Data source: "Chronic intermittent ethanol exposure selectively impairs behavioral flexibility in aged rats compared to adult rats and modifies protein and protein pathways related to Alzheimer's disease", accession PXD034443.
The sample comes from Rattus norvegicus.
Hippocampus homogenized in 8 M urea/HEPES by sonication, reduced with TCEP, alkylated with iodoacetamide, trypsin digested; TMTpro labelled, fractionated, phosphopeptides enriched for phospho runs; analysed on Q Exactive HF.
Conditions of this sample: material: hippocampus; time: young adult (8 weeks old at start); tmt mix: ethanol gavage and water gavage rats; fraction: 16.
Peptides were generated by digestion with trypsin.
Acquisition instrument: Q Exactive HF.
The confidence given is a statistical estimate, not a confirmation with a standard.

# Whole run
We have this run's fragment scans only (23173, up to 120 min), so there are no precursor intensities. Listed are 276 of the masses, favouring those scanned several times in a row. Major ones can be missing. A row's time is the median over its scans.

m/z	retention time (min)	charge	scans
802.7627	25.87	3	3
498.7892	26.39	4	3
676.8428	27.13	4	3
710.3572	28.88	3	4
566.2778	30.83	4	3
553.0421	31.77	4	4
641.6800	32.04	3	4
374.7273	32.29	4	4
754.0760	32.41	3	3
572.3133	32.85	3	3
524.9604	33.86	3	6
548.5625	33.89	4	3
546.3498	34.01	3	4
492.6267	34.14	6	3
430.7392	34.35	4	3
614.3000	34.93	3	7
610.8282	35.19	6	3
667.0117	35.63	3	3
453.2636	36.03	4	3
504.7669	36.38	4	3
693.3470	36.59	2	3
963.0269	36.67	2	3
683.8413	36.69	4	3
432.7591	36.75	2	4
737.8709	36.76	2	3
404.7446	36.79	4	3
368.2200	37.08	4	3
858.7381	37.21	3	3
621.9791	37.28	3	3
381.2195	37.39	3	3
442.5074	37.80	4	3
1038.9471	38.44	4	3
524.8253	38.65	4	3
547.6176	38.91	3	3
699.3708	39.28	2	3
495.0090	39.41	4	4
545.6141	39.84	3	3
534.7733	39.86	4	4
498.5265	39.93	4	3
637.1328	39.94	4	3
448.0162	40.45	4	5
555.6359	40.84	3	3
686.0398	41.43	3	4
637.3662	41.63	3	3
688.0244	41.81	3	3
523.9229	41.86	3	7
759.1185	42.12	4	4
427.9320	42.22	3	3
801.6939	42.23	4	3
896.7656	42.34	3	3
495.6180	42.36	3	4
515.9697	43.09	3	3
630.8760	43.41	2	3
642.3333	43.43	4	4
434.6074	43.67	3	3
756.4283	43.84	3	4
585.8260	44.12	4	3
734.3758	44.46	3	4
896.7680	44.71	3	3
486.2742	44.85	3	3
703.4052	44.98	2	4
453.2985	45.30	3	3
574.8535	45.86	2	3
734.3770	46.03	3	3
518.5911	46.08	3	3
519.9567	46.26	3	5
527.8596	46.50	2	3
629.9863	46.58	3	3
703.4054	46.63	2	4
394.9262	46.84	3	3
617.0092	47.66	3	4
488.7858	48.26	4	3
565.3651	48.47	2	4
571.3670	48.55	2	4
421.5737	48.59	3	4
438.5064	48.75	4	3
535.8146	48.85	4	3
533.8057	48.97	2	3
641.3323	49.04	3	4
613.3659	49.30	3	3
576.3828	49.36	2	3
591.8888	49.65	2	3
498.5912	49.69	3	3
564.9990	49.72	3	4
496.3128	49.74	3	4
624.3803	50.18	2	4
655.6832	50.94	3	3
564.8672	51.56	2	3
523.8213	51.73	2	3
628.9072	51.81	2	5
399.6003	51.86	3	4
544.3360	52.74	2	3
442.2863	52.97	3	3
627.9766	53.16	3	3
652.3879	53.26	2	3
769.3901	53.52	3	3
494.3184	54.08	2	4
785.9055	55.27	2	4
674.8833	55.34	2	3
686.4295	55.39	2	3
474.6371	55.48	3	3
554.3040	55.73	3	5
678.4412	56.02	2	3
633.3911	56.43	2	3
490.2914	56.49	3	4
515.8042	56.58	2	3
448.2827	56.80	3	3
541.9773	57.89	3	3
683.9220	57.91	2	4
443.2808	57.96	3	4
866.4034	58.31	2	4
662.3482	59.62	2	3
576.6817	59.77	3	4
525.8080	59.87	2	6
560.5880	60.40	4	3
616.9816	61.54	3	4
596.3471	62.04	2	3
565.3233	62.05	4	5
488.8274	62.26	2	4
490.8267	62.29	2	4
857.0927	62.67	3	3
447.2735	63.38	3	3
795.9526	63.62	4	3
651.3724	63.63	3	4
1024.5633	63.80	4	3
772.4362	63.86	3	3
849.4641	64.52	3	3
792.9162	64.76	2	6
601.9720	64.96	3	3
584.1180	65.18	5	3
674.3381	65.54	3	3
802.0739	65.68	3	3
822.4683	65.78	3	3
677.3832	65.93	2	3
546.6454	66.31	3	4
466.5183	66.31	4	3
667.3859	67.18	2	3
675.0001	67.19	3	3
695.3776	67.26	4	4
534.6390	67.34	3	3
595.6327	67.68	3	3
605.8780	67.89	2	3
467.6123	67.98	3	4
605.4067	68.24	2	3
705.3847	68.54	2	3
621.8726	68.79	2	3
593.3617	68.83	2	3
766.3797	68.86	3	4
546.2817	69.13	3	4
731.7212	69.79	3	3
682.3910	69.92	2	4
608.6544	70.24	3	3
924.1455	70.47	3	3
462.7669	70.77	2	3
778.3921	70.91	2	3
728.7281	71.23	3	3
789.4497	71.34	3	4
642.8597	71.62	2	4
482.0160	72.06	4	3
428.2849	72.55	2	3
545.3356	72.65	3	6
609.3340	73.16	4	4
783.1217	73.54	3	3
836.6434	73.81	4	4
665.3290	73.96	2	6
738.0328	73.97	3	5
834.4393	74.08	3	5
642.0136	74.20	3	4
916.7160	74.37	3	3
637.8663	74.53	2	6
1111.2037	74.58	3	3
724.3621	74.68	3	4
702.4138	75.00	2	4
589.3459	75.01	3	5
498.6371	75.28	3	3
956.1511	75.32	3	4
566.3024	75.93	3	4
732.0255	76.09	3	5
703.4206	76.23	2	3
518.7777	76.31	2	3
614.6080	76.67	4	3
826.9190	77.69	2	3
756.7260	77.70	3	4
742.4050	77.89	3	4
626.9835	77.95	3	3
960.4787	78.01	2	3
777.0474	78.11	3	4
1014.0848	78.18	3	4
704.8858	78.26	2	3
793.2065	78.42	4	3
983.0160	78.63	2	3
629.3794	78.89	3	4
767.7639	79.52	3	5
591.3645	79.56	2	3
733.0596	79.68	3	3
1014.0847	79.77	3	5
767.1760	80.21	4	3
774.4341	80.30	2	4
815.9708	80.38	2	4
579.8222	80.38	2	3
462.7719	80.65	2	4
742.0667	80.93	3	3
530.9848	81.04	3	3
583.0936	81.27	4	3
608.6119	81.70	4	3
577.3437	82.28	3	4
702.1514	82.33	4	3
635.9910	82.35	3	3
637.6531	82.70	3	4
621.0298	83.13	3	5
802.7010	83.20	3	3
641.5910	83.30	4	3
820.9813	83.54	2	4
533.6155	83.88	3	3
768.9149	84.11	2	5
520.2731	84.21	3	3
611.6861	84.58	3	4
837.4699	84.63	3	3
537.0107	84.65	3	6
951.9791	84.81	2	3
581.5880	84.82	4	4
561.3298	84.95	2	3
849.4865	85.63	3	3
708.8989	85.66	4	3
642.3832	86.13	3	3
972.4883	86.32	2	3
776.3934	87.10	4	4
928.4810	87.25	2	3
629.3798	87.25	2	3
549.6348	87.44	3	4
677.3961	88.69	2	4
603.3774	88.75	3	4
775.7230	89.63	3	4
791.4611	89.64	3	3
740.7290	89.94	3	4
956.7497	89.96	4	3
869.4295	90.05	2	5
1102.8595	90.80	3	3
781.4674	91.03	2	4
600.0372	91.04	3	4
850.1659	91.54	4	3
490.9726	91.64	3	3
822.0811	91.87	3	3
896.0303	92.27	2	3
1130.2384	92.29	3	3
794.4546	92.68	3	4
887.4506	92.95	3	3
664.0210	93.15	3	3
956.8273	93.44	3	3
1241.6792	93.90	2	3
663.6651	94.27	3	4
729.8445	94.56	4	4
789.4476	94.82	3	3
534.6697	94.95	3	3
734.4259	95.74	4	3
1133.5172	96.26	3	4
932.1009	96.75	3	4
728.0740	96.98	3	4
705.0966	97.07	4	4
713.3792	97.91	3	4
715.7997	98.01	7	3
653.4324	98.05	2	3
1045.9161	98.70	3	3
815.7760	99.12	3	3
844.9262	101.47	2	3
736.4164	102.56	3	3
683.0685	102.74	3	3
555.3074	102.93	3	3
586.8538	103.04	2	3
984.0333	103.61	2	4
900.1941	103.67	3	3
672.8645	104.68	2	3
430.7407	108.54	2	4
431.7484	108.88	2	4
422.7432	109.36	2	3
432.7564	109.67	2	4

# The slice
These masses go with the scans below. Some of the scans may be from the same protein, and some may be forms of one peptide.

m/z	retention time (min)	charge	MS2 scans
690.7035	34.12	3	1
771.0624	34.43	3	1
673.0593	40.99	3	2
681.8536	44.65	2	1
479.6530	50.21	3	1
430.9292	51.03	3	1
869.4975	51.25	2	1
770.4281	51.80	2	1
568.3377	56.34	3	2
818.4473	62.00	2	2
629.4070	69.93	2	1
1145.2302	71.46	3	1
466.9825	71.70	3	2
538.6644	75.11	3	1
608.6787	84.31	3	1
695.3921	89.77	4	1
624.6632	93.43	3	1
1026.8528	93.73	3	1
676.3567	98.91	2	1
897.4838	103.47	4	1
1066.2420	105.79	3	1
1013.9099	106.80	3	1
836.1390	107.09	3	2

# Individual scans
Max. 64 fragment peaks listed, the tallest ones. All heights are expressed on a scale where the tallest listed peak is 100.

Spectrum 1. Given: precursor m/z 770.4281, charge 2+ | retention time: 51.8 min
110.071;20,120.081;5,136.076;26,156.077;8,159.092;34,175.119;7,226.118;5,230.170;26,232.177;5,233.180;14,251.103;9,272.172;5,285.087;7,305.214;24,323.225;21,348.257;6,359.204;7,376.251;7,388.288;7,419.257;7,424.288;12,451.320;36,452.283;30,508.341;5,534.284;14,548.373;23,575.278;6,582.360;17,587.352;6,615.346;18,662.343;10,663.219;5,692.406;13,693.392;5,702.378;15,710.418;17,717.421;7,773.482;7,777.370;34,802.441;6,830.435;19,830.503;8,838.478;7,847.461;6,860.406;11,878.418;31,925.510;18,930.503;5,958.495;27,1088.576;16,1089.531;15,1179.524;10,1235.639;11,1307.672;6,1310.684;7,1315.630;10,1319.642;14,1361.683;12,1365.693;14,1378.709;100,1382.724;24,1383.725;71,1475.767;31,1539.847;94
Proposed peptides:
- [TMTpro]-FYSQQMK[TMTpro] (secure, 99%)
Peak assignments: {"120.08": "F immonium", "136.08": "Y immonium", "305.21": "intact tag", "424.29": "a1", "451.32": "y1", "452.28": "b1", "582.36": "y2", "587.35": "a2", "615.35": "b2", "692.41": "y3-18", "693.39": "y3-17", "702.38": "b3", "710.42": "y3", "802.44": "a4", "830.44": "b4", "838.48": "y4", "925.51": "y5", "930.50": "a5", "958.50": "b5", "1088.58": "y6", "1089.53": "b6", "1539.85": "parent"}

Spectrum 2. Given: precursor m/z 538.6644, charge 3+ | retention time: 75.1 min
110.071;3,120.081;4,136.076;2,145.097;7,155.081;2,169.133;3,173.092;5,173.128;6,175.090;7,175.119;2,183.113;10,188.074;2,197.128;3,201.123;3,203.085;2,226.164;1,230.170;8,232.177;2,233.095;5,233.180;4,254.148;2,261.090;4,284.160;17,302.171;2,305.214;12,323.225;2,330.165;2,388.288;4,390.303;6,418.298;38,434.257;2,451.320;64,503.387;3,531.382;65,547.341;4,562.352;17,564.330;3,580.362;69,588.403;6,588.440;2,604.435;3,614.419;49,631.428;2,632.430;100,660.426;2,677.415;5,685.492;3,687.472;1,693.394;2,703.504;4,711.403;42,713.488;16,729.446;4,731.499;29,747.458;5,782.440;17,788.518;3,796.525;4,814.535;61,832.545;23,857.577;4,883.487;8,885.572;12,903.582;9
Proposed peptides:
- [TMTpro]-LITVTAMEK[TMTpro] (secure, 99%)
Peak assignments: {"145.10": "int. TA-28", "155.08": "int. TA-18", "173.09": "int. TA", "173.13": "int. TV-28", "175.09": "int. AM-28", "183.11": "int. TV-18", "201.12": "int. TV", "203.09": "int. AM", "226.16": "y1^2", "233.10": "int. ME-28", "261.09": "int. ME", "284.16": "int. TVT-18", "302.17": "int. TVT", "305.21": "intact tag", "390.30": "a1", "418.30": "b1", "451.32": "y1", "503.39": "a2", "531.38": "b2", "562.35": "y2-18", "580.36": "y2", "604.44": "a3", "614.42": "b3-18", "632.43": "b3", "693.39": "y3-18", "703.50": "a4", "711.40": "y3", "713.49": "b4-18", "731.50": "b4", "782.44": "y4", "814.54": "b5-18", "832.55": "b5", "883.49": "y5", "885.57": "b6-18", "903.58": "b6"}

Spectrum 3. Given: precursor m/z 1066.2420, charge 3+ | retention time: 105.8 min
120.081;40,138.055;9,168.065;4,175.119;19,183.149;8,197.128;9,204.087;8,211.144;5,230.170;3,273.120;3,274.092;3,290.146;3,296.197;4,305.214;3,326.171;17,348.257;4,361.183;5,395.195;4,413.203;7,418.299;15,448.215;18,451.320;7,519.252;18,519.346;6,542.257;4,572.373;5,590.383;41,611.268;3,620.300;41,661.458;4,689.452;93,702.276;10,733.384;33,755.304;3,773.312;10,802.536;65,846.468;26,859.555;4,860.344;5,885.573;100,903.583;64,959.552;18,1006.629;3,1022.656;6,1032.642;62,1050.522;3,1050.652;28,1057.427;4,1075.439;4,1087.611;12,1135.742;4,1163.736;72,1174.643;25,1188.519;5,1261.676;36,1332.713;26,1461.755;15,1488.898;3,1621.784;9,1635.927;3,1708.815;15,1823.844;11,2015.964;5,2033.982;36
Proposed peptides:
- [TMTpro]-ITAVITFLPLDSC[Carbamidomethyl]EASSQLLLTASADR (secure, 99%)
Peak assignments: {"120.08": "F immonium", "175.12": "y1", "183.15": "int. LP-28", "211.14": "int. LP", "273.12": "y2-17", "290.15": "y2", "305.21": "intact tag", "326.17": "int. PLD", "361.18": "y3", "413.20": "int. PLDS", "418.30": "b1", "448.22": "y4", "519.25": "y5", "519.35": "b2", "572.37": "b3-18", "590.38": "b3", "620.30": "y6", "661.46": "a4", "689.45": "b4", "702.28": "int. PLDSC[Carbamidomethyl]E", "733.38": "y7", "802.54": "b5", "846.47": "y8", "885.57": "b6-18", "903.58": "b6", "959.55": "y9", "1022.66": "a7", "1032.64": "b7-18", "1050.65": "b7", "1087.61": "y10", "1135.74": "a8", "1163.74": "b8", "1174.64": "y11", "1261.68": "y12", "1332.71": "y13", "1461.76": "y14", "1488.90": "b11", "1621.78": "y15", "1708.82": "y16", "1823.84": "y17", "2015.96": "y19-18", "2033.98": "y19"}

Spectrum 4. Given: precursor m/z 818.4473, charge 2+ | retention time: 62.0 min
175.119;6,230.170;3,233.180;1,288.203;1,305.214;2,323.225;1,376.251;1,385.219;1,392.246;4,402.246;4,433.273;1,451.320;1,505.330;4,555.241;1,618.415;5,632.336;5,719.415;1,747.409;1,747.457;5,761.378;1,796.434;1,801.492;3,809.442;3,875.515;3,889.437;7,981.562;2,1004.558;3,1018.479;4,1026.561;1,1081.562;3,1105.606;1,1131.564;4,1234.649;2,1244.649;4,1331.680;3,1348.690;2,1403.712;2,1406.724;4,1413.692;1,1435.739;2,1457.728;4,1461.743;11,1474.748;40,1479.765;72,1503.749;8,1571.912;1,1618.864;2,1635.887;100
Proposed peptides:
- [TMTpro]-SLLEQETENLR (secure, 99%)
Peak assignments: {"175.12": "y1", "288.20": "y2", "305.21": "intact tag", "385.22": "y3-17", "392.25": "b1", "402.25": "y3", "505.33": "b2", "618.42": "b3", "632.34": "y5", "747.46": "b4", "761.38": "y6", "809.44": "parent-18^2", "875.52": "b5", "889.44": "y7", "1004.56": "b6", "1018.48": "y8", "1105.61": "b7", "1131.56": "y9", "1234.65": "b8", "1244.65": "y10", "1348.69": "b9", "1635.89": "parent"}

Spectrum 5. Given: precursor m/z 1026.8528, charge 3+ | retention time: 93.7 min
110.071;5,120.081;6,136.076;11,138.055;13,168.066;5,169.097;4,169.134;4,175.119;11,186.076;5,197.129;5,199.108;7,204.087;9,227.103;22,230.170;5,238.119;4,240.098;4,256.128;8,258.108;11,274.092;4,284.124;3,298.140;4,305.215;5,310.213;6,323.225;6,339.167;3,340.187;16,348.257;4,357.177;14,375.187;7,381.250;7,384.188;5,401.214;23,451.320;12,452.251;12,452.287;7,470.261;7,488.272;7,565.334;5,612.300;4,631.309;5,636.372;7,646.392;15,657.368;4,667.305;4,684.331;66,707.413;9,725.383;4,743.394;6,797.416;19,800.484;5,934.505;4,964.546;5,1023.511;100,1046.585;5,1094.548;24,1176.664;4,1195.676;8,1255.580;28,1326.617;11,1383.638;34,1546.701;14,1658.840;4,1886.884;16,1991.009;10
Proposed peptides:
- TSSVLPSAPVLAAPELYGAC[Carbamidomethyl]APELPGEPER (probable, 90%)
Peak assignments: {"136.08": "Y immonium", "169.10": "int. AP", "169.13": "int. PV-28", "175.12": "y1", "197.13": "int. PV", "199.11": "int. PE-28", "227.10": "int. PE", "238.12": "int. PSA-18", "256.13": "int. PSA", "258.11": "b3-18", "284.12": "int. PGE", "298.14": "int. APE", "310.21": "int. VLP", "340.19": "int. PEL", "357.18": "b4-18", "375.19": "b4", "381.25": "int. APVL", "384.19": "y3-17", "401.21": "y3", "452.25": "int. PSAPV", "452.29": "int. PVLAA", "470.26": "b5-18", "488.27": "b5", "565.33": "int. PSAPVL", "631.31": "int. PELYGA", "667.31": "y6-17", "684.33": "y6", "725.38": "b8-18", "743.39": "b8", "797.42": "y7", "1023.51": "y9", "1094.55": "y10", "1176.66": "b13-18"}

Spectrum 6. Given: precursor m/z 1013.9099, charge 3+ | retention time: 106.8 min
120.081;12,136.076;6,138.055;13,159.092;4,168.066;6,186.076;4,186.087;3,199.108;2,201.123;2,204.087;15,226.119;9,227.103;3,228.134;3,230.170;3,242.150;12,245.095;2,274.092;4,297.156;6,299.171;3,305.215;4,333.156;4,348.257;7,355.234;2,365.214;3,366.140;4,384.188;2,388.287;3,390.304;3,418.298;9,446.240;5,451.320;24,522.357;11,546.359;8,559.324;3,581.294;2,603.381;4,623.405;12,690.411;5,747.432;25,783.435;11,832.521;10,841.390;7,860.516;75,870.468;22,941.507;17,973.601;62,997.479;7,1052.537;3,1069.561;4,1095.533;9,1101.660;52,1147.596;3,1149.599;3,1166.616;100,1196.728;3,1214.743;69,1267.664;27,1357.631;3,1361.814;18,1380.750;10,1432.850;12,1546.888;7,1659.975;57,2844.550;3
Proposed peptides:
- [TMTpro]-IQGSGILQLFANLLTPQASC[Carbamidomethyl]TAK[TMTpro] (secure, 99%)
Peak assignments: {"120.08": "F immonium", "186.09": "int. QG", "199.11": "int. TP", "226.12": "int. PQ", "228.13": "int. NL", "242.15": "int. LQ", "297.16": "int. PQA", "299.17": "int. ANL", "305.22": "intact tag", "333.16": "int. FAN", "355.23": "int. ILQ", "384.19": "int. PQAS", "390.30": "a1", "418.30": "b1", "446.24": "int. LFAN", "451.32": "y1", "522.36": "y2", "546.36": "b2", "603.38": "b3", "623.41": "y3", "690.41": "b4", "747.43": "b5", "783.44": "y4", "832.52": "a6", "860.52": "b6", "870.47": "y5", "941.51": "y6", "973.60": "b7", "1052.54": "y7-17", "1069.56": "y7", "1101.66": "b8", "1149.60": "y8-17", "1166.62": "y8", "1196.73": "b9-18", "1214.74": "b9", "1267.66": "y9", "1361.81": "b10", "1380.75": "y10", "1432.85": "b11", "1546.89": "b12", "1659.98": "b13"}

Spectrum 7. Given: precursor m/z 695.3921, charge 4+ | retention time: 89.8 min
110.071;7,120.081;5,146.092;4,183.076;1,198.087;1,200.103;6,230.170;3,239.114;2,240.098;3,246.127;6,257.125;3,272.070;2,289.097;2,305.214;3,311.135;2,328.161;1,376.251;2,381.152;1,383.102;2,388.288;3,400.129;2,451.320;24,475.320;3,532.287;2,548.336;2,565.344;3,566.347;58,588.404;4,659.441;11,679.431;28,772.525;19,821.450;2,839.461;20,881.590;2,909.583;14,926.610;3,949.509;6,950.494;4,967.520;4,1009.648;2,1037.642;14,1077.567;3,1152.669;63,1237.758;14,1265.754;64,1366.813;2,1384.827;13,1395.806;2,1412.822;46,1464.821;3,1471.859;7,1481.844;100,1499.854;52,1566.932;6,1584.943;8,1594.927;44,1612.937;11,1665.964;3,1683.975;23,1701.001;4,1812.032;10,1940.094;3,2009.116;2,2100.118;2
Proposed peptides:
- [TMTpro]-AVLALHQDLFSLAQQC[Carbamidomethyl]IDK[TMTpro] (secure, 99%)
Peak assignments: {"110.07": "H immonium", "120.08": "F immonium", "200.10": "int. AQ", "257.13": "int. QQ", "289.10": "int. QC[Carbamidomethyl]", "305.21": "intact tag", "328.16": "int. AQQ", "376.25": "b1", "381.15": "int. HQD", "451.32": "y1", "475.32": "b2", "548.34": "y2-18", "566.35": "y2", "588.40": "b3", "659.44": "b4", "679.43": "y3", "772.53": "b5", "821.45": "y4-18", "839.46": "y4", "881.59": "a6", "909.58": "b6", "949.51": "y5-18", "950.49": "y5-17", "967.52": "y5", "1009.65": "a7", "1037.64": "b7", "1077.57": "y6-18", "1152.67": "b8", "1237.76": "a9", "1265.75": "b9", "1384.83": "a10", "1395.81": "b10-17", "1412.82": "b10", "1471.86": "a11", "1481.84": "b11-18", "1499.85": "b11", "1584.94": "a12", "1594.93": "b12-18", "1612.94": "b12", "1665.96": "b13-18", "1683.98": "b13", "1812.03": "b14", "1940.09": "b15", "2100.12": "b16"}

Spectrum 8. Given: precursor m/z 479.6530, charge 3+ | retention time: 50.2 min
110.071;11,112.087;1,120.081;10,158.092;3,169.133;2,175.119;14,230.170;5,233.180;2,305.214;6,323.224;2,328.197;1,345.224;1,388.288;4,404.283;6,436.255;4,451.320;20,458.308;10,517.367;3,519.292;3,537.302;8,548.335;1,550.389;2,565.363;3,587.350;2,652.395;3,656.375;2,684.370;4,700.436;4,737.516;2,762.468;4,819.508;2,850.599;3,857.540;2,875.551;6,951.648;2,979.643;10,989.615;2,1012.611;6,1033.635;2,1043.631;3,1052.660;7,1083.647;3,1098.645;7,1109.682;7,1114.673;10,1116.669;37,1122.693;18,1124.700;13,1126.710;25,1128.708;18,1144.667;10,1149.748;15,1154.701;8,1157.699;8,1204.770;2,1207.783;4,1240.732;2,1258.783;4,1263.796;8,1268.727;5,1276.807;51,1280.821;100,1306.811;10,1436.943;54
Proposed peptides:
- [TMTpro]-K[TMTpro]IEIGIR (probable, 90%)
Peak assignments: {"112.09": "R-17 immonium", "158.09": "y1-17", "175.12": "y1", "305.21": "intact tag", "328.20": "y3-17", "345.22": "y3", "458.31": "y4", "587.35": "y5", "700.44": "y6", "737.52": "b1", "850.60": "b2", "951.65": "a3", "979.64": "b3", "1149.75": "b5", "1436.94": "parent"}

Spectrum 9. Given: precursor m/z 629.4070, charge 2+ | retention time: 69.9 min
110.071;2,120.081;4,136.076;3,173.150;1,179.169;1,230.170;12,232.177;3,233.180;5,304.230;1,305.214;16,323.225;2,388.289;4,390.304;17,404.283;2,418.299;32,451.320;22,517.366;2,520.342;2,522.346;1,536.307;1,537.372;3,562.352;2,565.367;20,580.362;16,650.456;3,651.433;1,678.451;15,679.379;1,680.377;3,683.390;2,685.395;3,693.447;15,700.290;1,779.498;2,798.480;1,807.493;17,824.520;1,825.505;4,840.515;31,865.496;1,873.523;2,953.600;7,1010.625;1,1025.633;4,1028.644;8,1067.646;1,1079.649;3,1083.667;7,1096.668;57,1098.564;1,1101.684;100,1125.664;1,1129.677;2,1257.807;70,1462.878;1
Proposed peptides: none found

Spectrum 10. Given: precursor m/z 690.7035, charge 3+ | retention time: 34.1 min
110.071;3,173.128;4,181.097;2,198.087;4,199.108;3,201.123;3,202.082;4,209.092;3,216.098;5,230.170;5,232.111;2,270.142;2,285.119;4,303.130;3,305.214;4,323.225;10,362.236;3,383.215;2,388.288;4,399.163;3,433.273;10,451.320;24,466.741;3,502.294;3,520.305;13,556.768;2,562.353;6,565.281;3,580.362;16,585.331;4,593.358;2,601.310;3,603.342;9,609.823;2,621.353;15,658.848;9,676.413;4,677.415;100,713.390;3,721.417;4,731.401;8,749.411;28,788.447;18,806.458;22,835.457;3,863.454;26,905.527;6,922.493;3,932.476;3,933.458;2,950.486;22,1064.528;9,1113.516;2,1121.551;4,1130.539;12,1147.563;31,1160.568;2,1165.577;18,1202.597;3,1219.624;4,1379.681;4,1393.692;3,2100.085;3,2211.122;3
Proposed peptides:
- [TMTpro]-GASTQNSNTVEPEK[TMTpro] (secure, 99%)
Peak assignments: {"173.13": "int. TV-28", "198.09": "int. NT-18", "201.12": "int. TV", "202.08": "int. NS", "216.10": "int. NT", "285.12": "int. SNT-18", "303.13": "int. SNT", "305.21": "intact tag", "362.24": "b1", "433.27": "b2", "451.32": "y1", "502.29": "b3-18", "520.31": "b3", "562.35": "y2-18", "580.36": "y2", "593.36": "a4", "603.34": "b4-18", "621.35": "b4", "677.42": "y3", "721.42": "a5", "731.40": "b5-18", "749.41": "b5", "788.45": "y4-18", "806.46": "y4", "835.46": "a6", "863.45": "b6", "905.53": "y5", "922.49": "a7", "932.48": "b7-18", "933.46": "b7-17", "950.49": "b7", "1064.53": "b8", "1147.56": "b9-18", "1165.58": "b9", "1393.69": "b11"}

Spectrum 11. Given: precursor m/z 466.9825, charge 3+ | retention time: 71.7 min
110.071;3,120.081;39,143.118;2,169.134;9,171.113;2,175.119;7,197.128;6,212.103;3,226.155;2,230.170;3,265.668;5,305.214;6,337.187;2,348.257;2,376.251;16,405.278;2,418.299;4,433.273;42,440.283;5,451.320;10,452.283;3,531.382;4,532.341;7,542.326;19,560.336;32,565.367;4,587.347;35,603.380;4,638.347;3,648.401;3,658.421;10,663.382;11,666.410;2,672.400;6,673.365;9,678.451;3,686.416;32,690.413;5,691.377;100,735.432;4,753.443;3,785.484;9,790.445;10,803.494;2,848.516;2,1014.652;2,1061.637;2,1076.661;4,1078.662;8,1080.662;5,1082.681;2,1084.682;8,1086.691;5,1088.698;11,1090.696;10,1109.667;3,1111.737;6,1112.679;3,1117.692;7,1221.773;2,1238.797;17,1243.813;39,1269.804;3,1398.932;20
Proposed peptides: not identified

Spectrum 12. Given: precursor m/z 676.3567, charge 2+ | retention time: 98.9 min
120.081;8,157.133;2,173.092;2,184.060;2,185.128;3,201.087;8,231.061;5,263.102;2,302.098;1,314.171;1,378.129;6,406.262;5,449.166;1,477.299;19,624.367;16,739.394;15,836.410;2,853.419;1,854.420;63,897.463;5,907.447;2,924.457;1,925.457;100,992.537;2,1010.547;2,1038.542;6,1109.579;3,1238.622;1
Proposed peptides:
- [Acetyl]-ASLLC[Carbamidomethyl]C[Carbamidomethyl]GPK[TMTpro] (favoured, 80%)
Peak assignments: {"173.09": "a2", "201.09": "b2", "314.17": "b3", "925.46": "y5", "1038.54": "y6"}

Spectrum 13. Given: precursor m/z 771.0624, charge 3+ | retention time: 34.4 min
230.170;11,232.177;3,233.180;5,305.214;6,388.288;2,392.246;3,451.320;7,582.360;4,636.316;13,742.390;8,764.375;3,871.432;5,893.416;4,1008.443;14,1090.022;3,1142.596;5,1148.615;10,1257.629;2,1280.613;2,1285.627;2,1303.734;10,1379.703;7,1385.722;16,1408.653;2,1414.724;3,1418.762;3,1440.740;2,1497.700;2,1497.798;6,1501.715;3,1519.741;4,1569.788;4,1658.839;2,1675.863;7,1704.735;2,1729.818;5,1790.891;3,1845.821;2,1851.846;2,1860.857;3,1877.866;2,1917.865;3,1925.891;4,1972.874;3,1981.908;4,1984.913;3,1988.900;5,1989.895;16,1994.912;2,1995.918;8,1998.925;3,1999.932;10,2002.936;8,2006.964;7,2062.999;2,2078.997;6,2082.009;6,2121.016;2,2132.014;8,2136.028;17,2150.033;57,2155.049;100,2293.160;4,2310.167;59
Proposed peptides:
- [TMTpro]-SEDQEDK[TMTpro]EC[Carbamidomethyl]MK[TMTpro] (secure, 99%)
Peak assignments: {"305.21": "intact tag", "392.25": "b1", "451.32": "y1", "582.36": "y2", "636.32": "b3", "742.39": "y3", "764.38": "b4", "871.43": "y4", "893.42": "b5", "1008.44": "b6", "1303.73": "y5", "1418.76": "y6", "1440.74": "b7", "1569.79": "b8", "1658.84": "y8-17", "1675.86": "y8", "1729.82": "b9", "1790.89": "y9", "1860.86": "b10"}

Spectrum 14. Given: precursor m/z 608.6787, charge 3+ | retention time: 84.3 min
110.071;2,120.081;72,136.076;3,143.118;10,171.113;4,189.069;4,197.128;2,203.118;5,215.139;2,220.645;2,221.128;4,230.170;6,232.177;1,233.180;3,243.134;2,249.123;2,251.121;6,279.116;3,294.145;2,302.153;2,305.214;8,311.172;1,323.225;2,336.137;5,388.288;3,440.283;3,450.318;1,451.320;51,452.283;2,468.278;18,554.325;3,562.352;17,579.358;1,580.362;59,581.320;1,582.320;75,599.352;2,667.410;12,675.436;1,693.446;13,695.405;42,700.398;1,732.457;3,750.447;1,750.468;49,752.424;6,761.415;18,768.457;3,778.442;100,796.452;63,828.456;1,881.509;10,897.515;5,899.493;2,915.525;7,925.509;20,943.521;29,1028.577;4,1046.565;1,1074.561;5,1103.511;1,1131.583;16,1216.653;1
Proposed peptides:
- [TMTpro]-YNITFMGLEK[TMTpro] (secure, 99%)
Peak assignments: {"120.08": "F immonium", "136.08": "Y immonium", "143.12": "int. GL-28", "171.11": "int. GL", "189.07": "int. MG", "197.13": "int. IT-18", "215.14": "int. IT", "221.13": "int. TF-28", "243.13": "int. LE", "249.12": "int. TF", "251.12": "int. FM-28", "279.12": "int. FM", "302.15": "int. MGL", "305.21": "intact tag", "336.14": "int. FMG", "440.28": "a1", "451.32": "y1", "468.28": "b1", "554.33": "a2", "562.35": "y2-18", "580.36": "y2", "582.32": "b2", "667.41": "a3", "675.44": "y3-18", "693.45": "y3", "695.41": "b3", "732.46": "y4-18", "750.47": "y4", "768.46": "a4", "778.44": "b4-18", "796.45": "b4", "881.51": "y5", "915.53": "a5", "925.51": "b5-18", "943.52": "b5", "1028.58": "y6", "1046.57": "a6", "1074.56": "b6", "1131.58": "b7"}

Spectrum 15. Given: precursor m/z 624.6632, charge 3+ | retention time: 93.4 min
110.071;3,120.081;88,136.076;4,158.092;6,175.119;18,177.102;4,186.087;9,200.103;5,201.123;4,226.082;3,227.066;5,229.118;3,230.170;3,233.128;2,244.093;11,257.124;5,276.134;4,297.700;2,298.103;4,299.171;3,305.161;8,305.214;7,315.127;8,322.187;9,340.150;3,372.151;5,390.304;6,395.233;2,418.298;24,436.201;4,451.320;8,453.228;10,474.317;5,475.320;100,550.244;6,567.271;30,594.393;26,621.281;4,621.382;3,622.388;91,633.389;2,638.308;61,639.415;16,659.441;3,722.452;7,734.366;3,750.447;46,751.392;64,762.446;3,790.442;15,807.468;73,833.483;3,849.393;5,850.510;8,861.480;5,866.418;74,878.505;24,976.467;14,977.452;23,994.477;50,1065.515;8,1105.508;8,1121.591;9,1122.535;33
Proposed peptides:
- [TMTpro]-LGFQGAQDLANMFR (secure, 99%)
Peak assignments: {"120.08": "F immonium", "158.09": "y1-17", "175.12": "y1", "186.09": "int. QG", "200.10": "int. AQ", "201.12": "int. DL-28", "229.12": "int. DL", "244.09": "int. QD", "257.12": "int. QGA", "276.13": "int. FQ", "299.17": "int. LAN", "305.16": "y2-17", "305.21": "intact tag", "322.19": "y2", "372.15": "int. GAQD", "390.30": "a1", "418.30": "b1", "436.20": "y3-17", "453.23": "y3", "475.32": "b2", "550.24": "y4-17", "567.27": "y4", "594.39": "a3", "621.28": "y5-17", "622.39": "b3", "638.31": "y5", "722.45": "a4", "734.37": "y6-17", "750.45": "b4", "751.39": "y6", "790.44": "b5-17", "807.47": "b5", "849.39": "y7-17", "850.51": "a6", "861.48": "b6-17", "866.42": "y7", "878.51": "b6", "976.47": "y8-18", "977.45": "y8-17", "994.48": "y8", "1065.52": "y9", "1105.51": "y10-17", "1121.59": "b8", "1122.54": "y10"}

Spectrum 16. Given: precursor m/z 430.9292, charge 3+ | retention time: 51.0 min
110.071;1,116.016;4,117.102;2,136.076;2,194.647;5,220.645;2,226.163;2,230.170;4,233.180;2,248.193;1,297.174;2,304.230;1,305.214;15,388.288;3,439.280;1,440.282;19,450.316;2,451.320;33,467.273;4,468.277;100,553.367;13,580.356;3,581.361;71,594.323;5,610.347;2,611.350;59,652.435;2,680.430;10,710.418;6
Proposed peptides: no confident match

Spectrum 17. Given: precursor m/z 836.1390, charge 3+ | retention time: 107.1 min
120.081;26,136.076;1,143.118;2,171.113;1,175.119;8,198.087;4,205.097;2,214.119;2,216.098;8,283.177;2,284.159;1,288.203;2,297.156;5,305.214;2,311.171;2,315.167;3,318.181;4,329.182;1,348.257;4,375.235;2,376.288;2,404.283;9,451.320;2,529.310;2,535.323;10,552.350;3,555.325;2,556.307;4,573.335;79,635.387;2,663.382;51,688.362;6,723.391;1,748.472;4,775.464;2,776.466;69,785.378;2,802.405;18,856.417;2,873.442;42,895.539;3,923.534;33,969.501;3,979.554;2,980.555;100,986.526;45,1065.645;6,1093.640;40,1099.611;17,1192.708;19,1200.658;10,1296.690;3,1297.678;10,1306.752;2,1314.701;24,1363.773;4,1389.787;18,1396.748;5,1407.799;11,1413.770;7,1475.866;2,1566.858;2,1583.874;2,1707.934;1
Proposed peptides:
- [TMTpro]-VMQLFGLVNTLLANDPTSLR (secure, 99%)
Peak assignments: {"120.08": "F immonium", "143.12": "int. GL-28", "171.11": "int. GL", "175.12": "y1", "198.09": "int. NT-18", "205.10": "int. FG", "214.12": "int. VN", "216.10": "int. NT", "288.20": "y2", "297.16": "int. VNT-18", "305.21": "intact tag", "311.17": "int. NTL-18", "315.17": "int. VNT", "318.18": "int. LFG", "329.18": "int. NTL", "375.24": "y3", "376.29": "a1", "404.28": "b1", "535.32": "b2", "555.33": "y5-18", "556.31": "y5-17", "573.34": "y5", "635.39": "a3", "663.38": "b3", "688.36": "y6", "748.47": "a4", "776.47": "b4", "785.38": "y7-17", "802.41": "y7", "856.42": "y8-17", "873.44": "y8", "895.54": "a5", "923.53": "b5", "969.50": "y9-17", "980.56": "b6", "986.53": "y9", "1065.65": "a7", "1093.64": "b7", "1099.61": "y10", "1192.71": "b8", "1200.66": "y11", "1296.69": "y12-18", "1297.68": "y12-17", "1306.75": "b9", "1314.70": "y12", "1389.79": "b10-18", "1396.75": "y13-17", "1407.80": "b10", "1413.77": "y13", "1566.86": "y15-17", "1583.87": "y15"}

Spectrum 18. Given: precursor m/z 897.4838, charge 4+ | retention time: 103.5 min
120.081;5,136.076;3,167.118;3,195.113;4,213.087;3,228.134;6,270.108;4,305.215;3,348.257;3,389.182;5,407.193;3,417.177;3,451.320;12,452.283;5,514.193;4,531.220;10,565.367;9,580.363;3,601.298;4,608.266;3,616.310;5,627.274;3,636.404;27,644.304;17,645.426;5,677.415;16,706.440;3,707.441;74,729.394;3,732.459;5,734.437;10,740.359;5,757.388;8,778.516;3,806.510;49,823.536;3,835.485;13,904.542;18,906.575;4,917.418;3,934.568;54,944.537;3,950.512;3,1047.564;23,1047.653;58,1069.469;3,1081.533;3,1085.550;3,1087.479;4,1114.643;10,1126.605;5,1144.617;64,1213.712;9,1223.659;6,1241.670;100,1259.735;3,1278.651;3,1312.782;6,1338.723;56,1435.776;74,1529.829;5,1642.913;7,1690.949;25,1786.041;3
Proposed peptides:
- [TMTpro]-FLAAVQLPDGFNLLC[Carbamidomethyl]STPPPPPDTGPEK[TMTpro] (secure, 99%)
Peak assignments: {"120.08": "F immonium", "167.12": "int. PP-28", "195.11": "int. PP", "213.09": "int. PD", "228.13": "int. VQ", "270.11": "int. PDG", "305.22": "intact tag", "407.19": "int. PPPD", "417.18": "int. PDGF", "451.32": "y1", "452.28": "b1", "531.22": "int. PDGFN", "565.37": "b2", "580.36": "y2", "601.30": "int. PPPPPD", "636.40": "b3", "644.30": "int. PDGFNL", "677.42": "y3", "707.44": "b4", "734.44": "y4", "778.52": "a5", "806.51": "b5", "835.49": "y5", "906.58": "a6", "934.57": "b6", "950.51": "y6", "1047.56": "y7", "1047.65": "b7", "1126.61": "y8-18", "1144.62": "y8", "1223.66": "y9-18", "1241.67": "y9", "1259.74": "b9", "1338.72": "y10", "1435.78": "y11", "1690.95": "b13"}
Another precursor seems to contribute: [TMTpro]-NLISPDLGVVFLNVPENLK[TMTpro] (3+), giving b3 645.43, b4 732.46, y5 904.54, b6 944.54, b8 1114.64, b9 1213.71, b10 1312.78, b14 1786.04

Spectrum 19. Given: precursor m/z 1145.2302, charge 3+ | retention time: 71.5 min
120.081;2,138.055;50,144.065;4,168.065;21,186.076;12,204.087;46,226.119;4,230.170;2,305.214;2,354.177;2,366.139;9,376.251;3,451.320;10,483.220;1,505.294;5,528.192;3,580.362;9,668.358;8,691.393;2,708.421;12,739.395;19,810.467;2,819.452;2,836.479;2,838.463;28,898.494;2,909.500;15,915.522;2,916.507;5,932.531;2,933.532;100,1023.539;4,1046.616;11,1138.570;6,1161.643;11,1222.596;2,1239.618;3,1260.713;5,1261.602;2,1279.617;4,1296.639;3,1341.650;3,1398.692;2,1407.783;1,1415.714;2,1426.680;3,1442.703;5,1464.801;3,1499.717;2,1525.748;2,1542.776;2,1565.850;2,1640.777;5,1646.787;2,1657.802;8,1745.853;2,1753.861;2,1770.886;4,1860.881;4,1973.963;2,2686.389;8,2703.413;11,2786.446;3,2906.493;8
Proposed peptides:
- [TMTpro]-AEYAVAN[Glycan:HexNAc2Hex2]DTGFVDIPQQEK[TMTpro] (probable, 90%)
Peak assignments: {"120.08": "F immonium", "138.06": "oxonium HexNAc fragment", "144.07": "oxonium HexNAc fragment", "168.07": "oxonium HexNAc-2H2O", "186.08": "oxonium HexNAc-H2O", "204.09": "oxonium HexNAc", "226.12": "int. PQ", "305.21": "intact tag", "354.18": "int. PQQ", "366.14": "oxonium HexHexNAc", "376.25": "b1", "451.32": "y1", "483.22": "int. PQQE", "505.29": "b2", "528.19": "oxonium Hex2HexNAc", "580.36": "y2", "668.36": "b3", "691.39": "y3-17", "708.42": "y3", "739.40": "b4", "810.47": "a5", "819.45": "y4-17", "836.48": "y4", "838.46": "b5", "909.50": "b6", "915.52": "y5-18", "916.51": "y5-17", "933.53": "y5", "1023.54": "b7", "1046.62": "y6", "1138.57": "b8", "1161.64": "y7", "1222.60": "b9-17", "1239.62": "b9", "1260.71": "y8", "1279.62": "b10-17", "1296.64": "b10", "1407.78": "y9", "1426.68": "b11-17", "1464.80": "y10", "1525.75": "b12-17", "1542.78": "b12", "1565.85": "y11", "1640.78": "b13-17", "1657.80": "b13", "1753.86": "b14-17", "1770.89": "b14", "2703.41": "Y0", "2906.49": "Y1"}

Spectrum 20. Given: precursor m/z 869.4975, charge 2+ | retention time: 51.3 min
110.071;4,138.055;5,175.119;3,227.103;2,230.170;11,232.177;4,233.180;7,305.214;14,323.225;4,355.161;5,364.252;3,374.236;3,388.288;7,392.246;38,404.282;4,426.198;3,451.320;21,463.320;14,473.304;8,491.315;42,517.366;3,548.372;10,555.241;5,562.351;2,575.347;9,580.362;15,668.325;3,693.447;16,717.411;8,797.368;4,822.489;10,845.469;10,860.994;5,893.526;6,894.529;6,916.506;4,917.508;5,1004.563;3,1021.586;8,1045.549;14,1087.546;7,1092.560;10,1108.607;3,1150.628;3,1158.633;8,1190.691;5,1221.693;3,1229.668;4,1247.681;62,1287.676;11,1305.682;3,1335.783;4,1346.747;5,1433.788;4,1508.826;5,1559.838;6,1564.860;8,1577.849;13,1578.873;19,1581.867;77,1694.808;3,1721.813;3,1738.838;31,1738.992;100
Proposed peptides:
- [TMTpro]-SVPEQAELEK[TMTpro] (secure, 99%)
Peak assignments: {"227.10": "int. PE", "305.21": "intact tag", "355.16": "int. PEQ", "364.25": "a1", "392.25": "b1", "426.20": "int. PEQA", "451.32": "y1", "463.32": "a2", "473.30": "b2-18", "491.32": "b2", "555.24": "int. PEQAE", "562.35": "y2-18", "580.36": "y2", "668.33": "int. PEQAEL", "693.45": "y3", "717.41": "b4", "822.49": "y4", "845.47": "b5", "893.53": "y5", "894.53": "y5 isotope", "916.51": "b6", "1004.56": "y6-17", "1021.59": "y6", "1045.55": "b7", "1150.63": "y7", "1158.63": "b8", "1229.67": "y8-18", "1247.68": "y8", "1287.68": "b9", "1346.75": "y9"}

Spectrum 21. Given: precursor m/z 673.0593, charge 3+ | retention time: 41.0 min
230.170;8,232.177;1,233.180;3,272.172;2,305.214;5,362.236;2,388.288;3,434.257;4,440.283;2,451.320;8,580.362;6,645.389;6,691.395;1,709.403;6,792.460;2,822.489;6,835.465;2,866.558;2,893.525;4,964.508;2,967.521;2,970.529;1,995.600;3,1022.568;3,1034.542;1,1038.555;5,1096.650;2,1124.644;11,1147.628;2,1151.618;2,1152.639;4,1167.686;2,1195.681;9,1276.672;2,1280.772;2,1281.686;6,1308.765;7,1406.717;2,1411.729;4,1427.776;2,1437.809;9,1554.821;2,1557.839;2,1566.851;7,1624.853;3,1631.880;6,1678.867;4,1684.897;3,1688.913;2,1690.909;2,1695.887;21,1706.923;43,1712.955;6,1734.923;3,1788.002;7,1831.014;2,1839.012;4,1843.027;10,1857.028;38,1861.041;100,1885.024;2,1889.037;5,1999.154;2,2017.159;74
Proposed peptides:
- [TMTpro]-EK[TMTpro]EEALEEK[TMTpro] (secure, 99%)
Peak assignments: {"305.21": "intact tag", "434.26": "b1", "451.32": "y1", "580.36": "y2", "691.40": "y3-18", "709.40": "y3", "792.46": "y8^2", "822.49": "y4", "866.56": "b2", "893.53": "y5", "995.60": "b3", "1022.57": "y6", "1096.65": "a4", "1124.64": "b4", "1151.62": "y7", "1167.69": "a5", "1195.68": "b5", "1280.77": "a6", "1308.77": "b6", "1437.81": "b7", "1566.85": "b8", "2017.16": "parent"}

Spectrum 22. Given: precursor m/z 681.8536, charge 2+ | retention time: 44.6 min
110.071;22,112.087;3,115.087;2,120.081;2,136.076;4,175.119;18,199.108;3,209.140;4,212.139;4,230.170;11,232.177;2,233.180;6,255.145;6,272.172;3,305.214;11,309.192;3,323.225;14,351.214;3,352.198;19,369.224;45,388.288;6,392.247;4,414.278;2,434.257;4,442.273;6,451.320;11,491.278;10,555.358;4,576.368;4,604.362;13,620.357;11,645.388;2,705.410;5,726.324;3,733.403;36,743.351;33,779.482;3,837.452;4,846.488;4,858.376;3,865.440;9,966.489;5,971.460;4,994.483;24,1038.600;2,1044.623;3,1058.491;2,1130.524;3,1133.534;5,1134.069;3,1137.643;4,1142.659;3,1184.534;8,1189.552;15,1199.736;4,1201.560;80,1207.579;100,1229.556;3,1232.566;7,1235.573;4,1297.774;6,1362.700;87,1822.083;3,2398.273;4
Proposed peptides:
- [TMTpro]-SLDNMEPPR (secure, 99%)
Peak assignments: {"112.09": "R-17 immonium", "175.12": "y1", "255.15": "y2-17", "272.17": "y2", "305.21": "intact tag", "351.21": "y3-18", "352.20": "y3-17", "369.22": "y3", "392.25": "b1", "620.36": "b3", "726.32": "y6-17", "743.35": "y6", "858.38": "y7", "865.44": "b5", "966.49": "a6", "971.46": "y8", "994.48": "b6", "1362.70": "parent"}

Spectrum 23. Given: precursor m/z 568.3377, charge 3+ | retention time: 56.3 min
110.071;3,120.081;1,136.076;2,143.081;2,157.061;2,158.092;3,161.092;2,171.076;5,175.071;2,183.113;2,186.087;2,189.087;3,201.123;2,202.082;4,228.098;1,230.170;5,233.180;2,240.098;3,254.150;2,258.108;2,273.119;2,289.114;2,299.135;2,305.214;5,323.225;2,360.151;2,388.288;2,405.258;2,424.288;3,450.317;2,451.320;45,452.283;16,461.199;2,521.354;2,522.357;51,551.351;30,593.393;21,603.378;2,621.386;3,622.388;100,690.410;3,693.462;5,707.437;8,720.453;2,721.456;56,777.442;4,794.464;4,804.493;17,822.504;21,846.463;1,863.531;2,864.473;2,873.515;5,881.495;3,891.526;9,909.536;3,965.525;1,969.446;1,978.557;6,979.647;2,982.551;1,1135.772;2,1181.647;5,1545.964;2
Proposed peptides:
- [TMTpro]-FVAVTSSNAAK[TMTpro] (secure, 99%)
Peak assignments: {"120.08": "F immonium", "143.08": "int. AA", "157.06": "int. SS-18", "158.09": "int. NA-28", "161.09": "int. TS-28", "171.08": "int. TS-18", "175.07": "int. SS", "183.11": "int. VT-18", "186.09": "int. NA", "189.09": "int. TS", "201.12": "int. VT", "202.08": "int. SN", "273.12": "int. SNA", "289.11": "int. SSN", "305.21": "intact tag", "360.15": "int. SSNA", "424.29": "a1", "451.32": "y1", "452.28": "b1", "522.36": "y2", "551.35": "b2", "593.39": "y3", "622.39": "b3", "690.41": "y4-17", "693.46": "a4", "707.44": "y4", "721.46": "b4", "777.44": "y5-17", "794.46": "y5", "804.49": "b5-18", "822.50": "b5", "864.47": "y6-17", "881.50": "y6", "891.53": "b6-18", "909.54": "b6", "965.53": "y7-17", "978.56": "b7-18", "982.55": "y7", "1181.65": "b9"}

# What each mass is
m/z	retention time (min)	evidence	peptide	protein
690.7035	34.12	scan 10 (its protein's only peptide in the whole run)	[TMTpro]-GASTQNSNTVEPEK[TMTpro]	Ptprt (rests on one peptide)
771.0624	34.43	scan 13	[TMTpro]-SEDQEDK[TMTpro]EC[Carbamidomethyl]MK[TMTpro]	Sos1
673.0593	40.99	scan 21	[TMTpro]-EK[TMTpro]EEALEEK[TMTpro]	Dgki
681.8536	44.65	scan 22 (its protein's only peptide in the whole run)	[TMTpro]-SLDNMEPPR	Araf (rests on one peptide)
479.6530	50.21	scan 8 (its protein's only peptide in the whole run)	[TMTpro]-K[TMTpro]IEIGIR	Lrp1b (rests on one peptide)
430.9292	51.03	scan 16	unassigned	-
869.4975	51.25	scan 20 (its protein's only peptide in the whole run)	[TMTpro]-SVPEQAELEK[TMTpro]	Pcm1 (rests on one peptide)
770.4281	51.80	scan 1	[TMTpro]-FYSQQMK[TMTpro]	Sos1
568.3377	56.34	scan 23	[TMTpro]-FVAVTSSNAAK[TMTpro]	Dpysl5
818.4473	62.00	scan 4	[TMTpro]-SLLEQETENLR	Rb1cc1
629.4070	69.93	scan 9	unassigned	-
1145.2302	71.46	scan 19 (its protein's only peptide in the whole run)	[TMTpro]-AEYAVAN[Glycan:HexNAc2Hex2]DTGFVDIPQQEK[TMTpro]	Ctsl (rests on one peptide)
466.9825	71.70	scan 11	unassigned	-
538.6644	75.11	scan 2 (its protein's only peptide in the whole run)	[TMTpro]-LITVTAMEK[TMTpro]	Nprl2 (rests on one peptide)
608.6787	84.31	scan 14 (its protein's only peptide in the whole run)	[TMTpro]-YNITFMGLEK[TMTpro]	Hdac11 (rests on one peptide)
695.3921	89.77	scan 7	[TMTpro]-AVLALHQDLFSLAQQC[Carbamidomethyl]IDK[TMTpro]	Mtor
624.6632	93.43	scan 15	[TMTpro]-LGFQGAQDLANMFR	Nmral1
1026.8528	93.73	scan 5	TSSVLPSAPVLAAPELYGAC[Carbamidomethyl]APELPGEPER	Rb1cc1
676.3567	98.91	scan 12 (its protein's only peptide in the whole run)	[Acetyl]-ASLLC[Carbamidomethyl]C[Carbamidomethyl]GPK[TMTpro] (uncertain)	Rnasek, if the peptide is right (rests on one peptide)
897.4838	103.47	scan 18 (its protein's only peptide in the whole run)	[TMTpro]-FLAAVQLPDGFNLLC[Carbamidomethyl]STPPPPPDTGPEK[TMTpro]	Arhgef17 (rests on one peptide)
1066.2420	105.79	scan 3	[TMTpro]-ITAVITFLPLDSC[Carbamidomethyl]EASSQLLLTASADR	Wdr41
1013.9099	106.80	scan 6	[TMTpro]-IQGSGILQLFANLLTPQASC[Carbamidomethyl]TAK[TMTpro]	Rap1gds1
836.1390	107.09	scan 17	[TMTpro]-VMQLFGLVNTLLANDPTSLR	Mtor

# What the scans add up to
- Scans 1 and 13: 2 peptides of Son of sevenless homolog 1 (Drosophila) (Sos1, A6H9Q3). These scans cover residues 364-374 and 407-413 of its 1319 residues.
- Scans 4 and 5: 2 peptides of RB1-inducible coiled-coil protein 1 (Rb1cc1, D3ZHK4). These scans cover residues 1087-1097 and 1390-1419 of its 1588 residues.
- Scans 7 and 17: 2 peptides of Serine/threonine-protein kinase mTOR (Mtor, P42346). These scans cover residues 1548-1566 and 2198-2217 of its 2549 residues.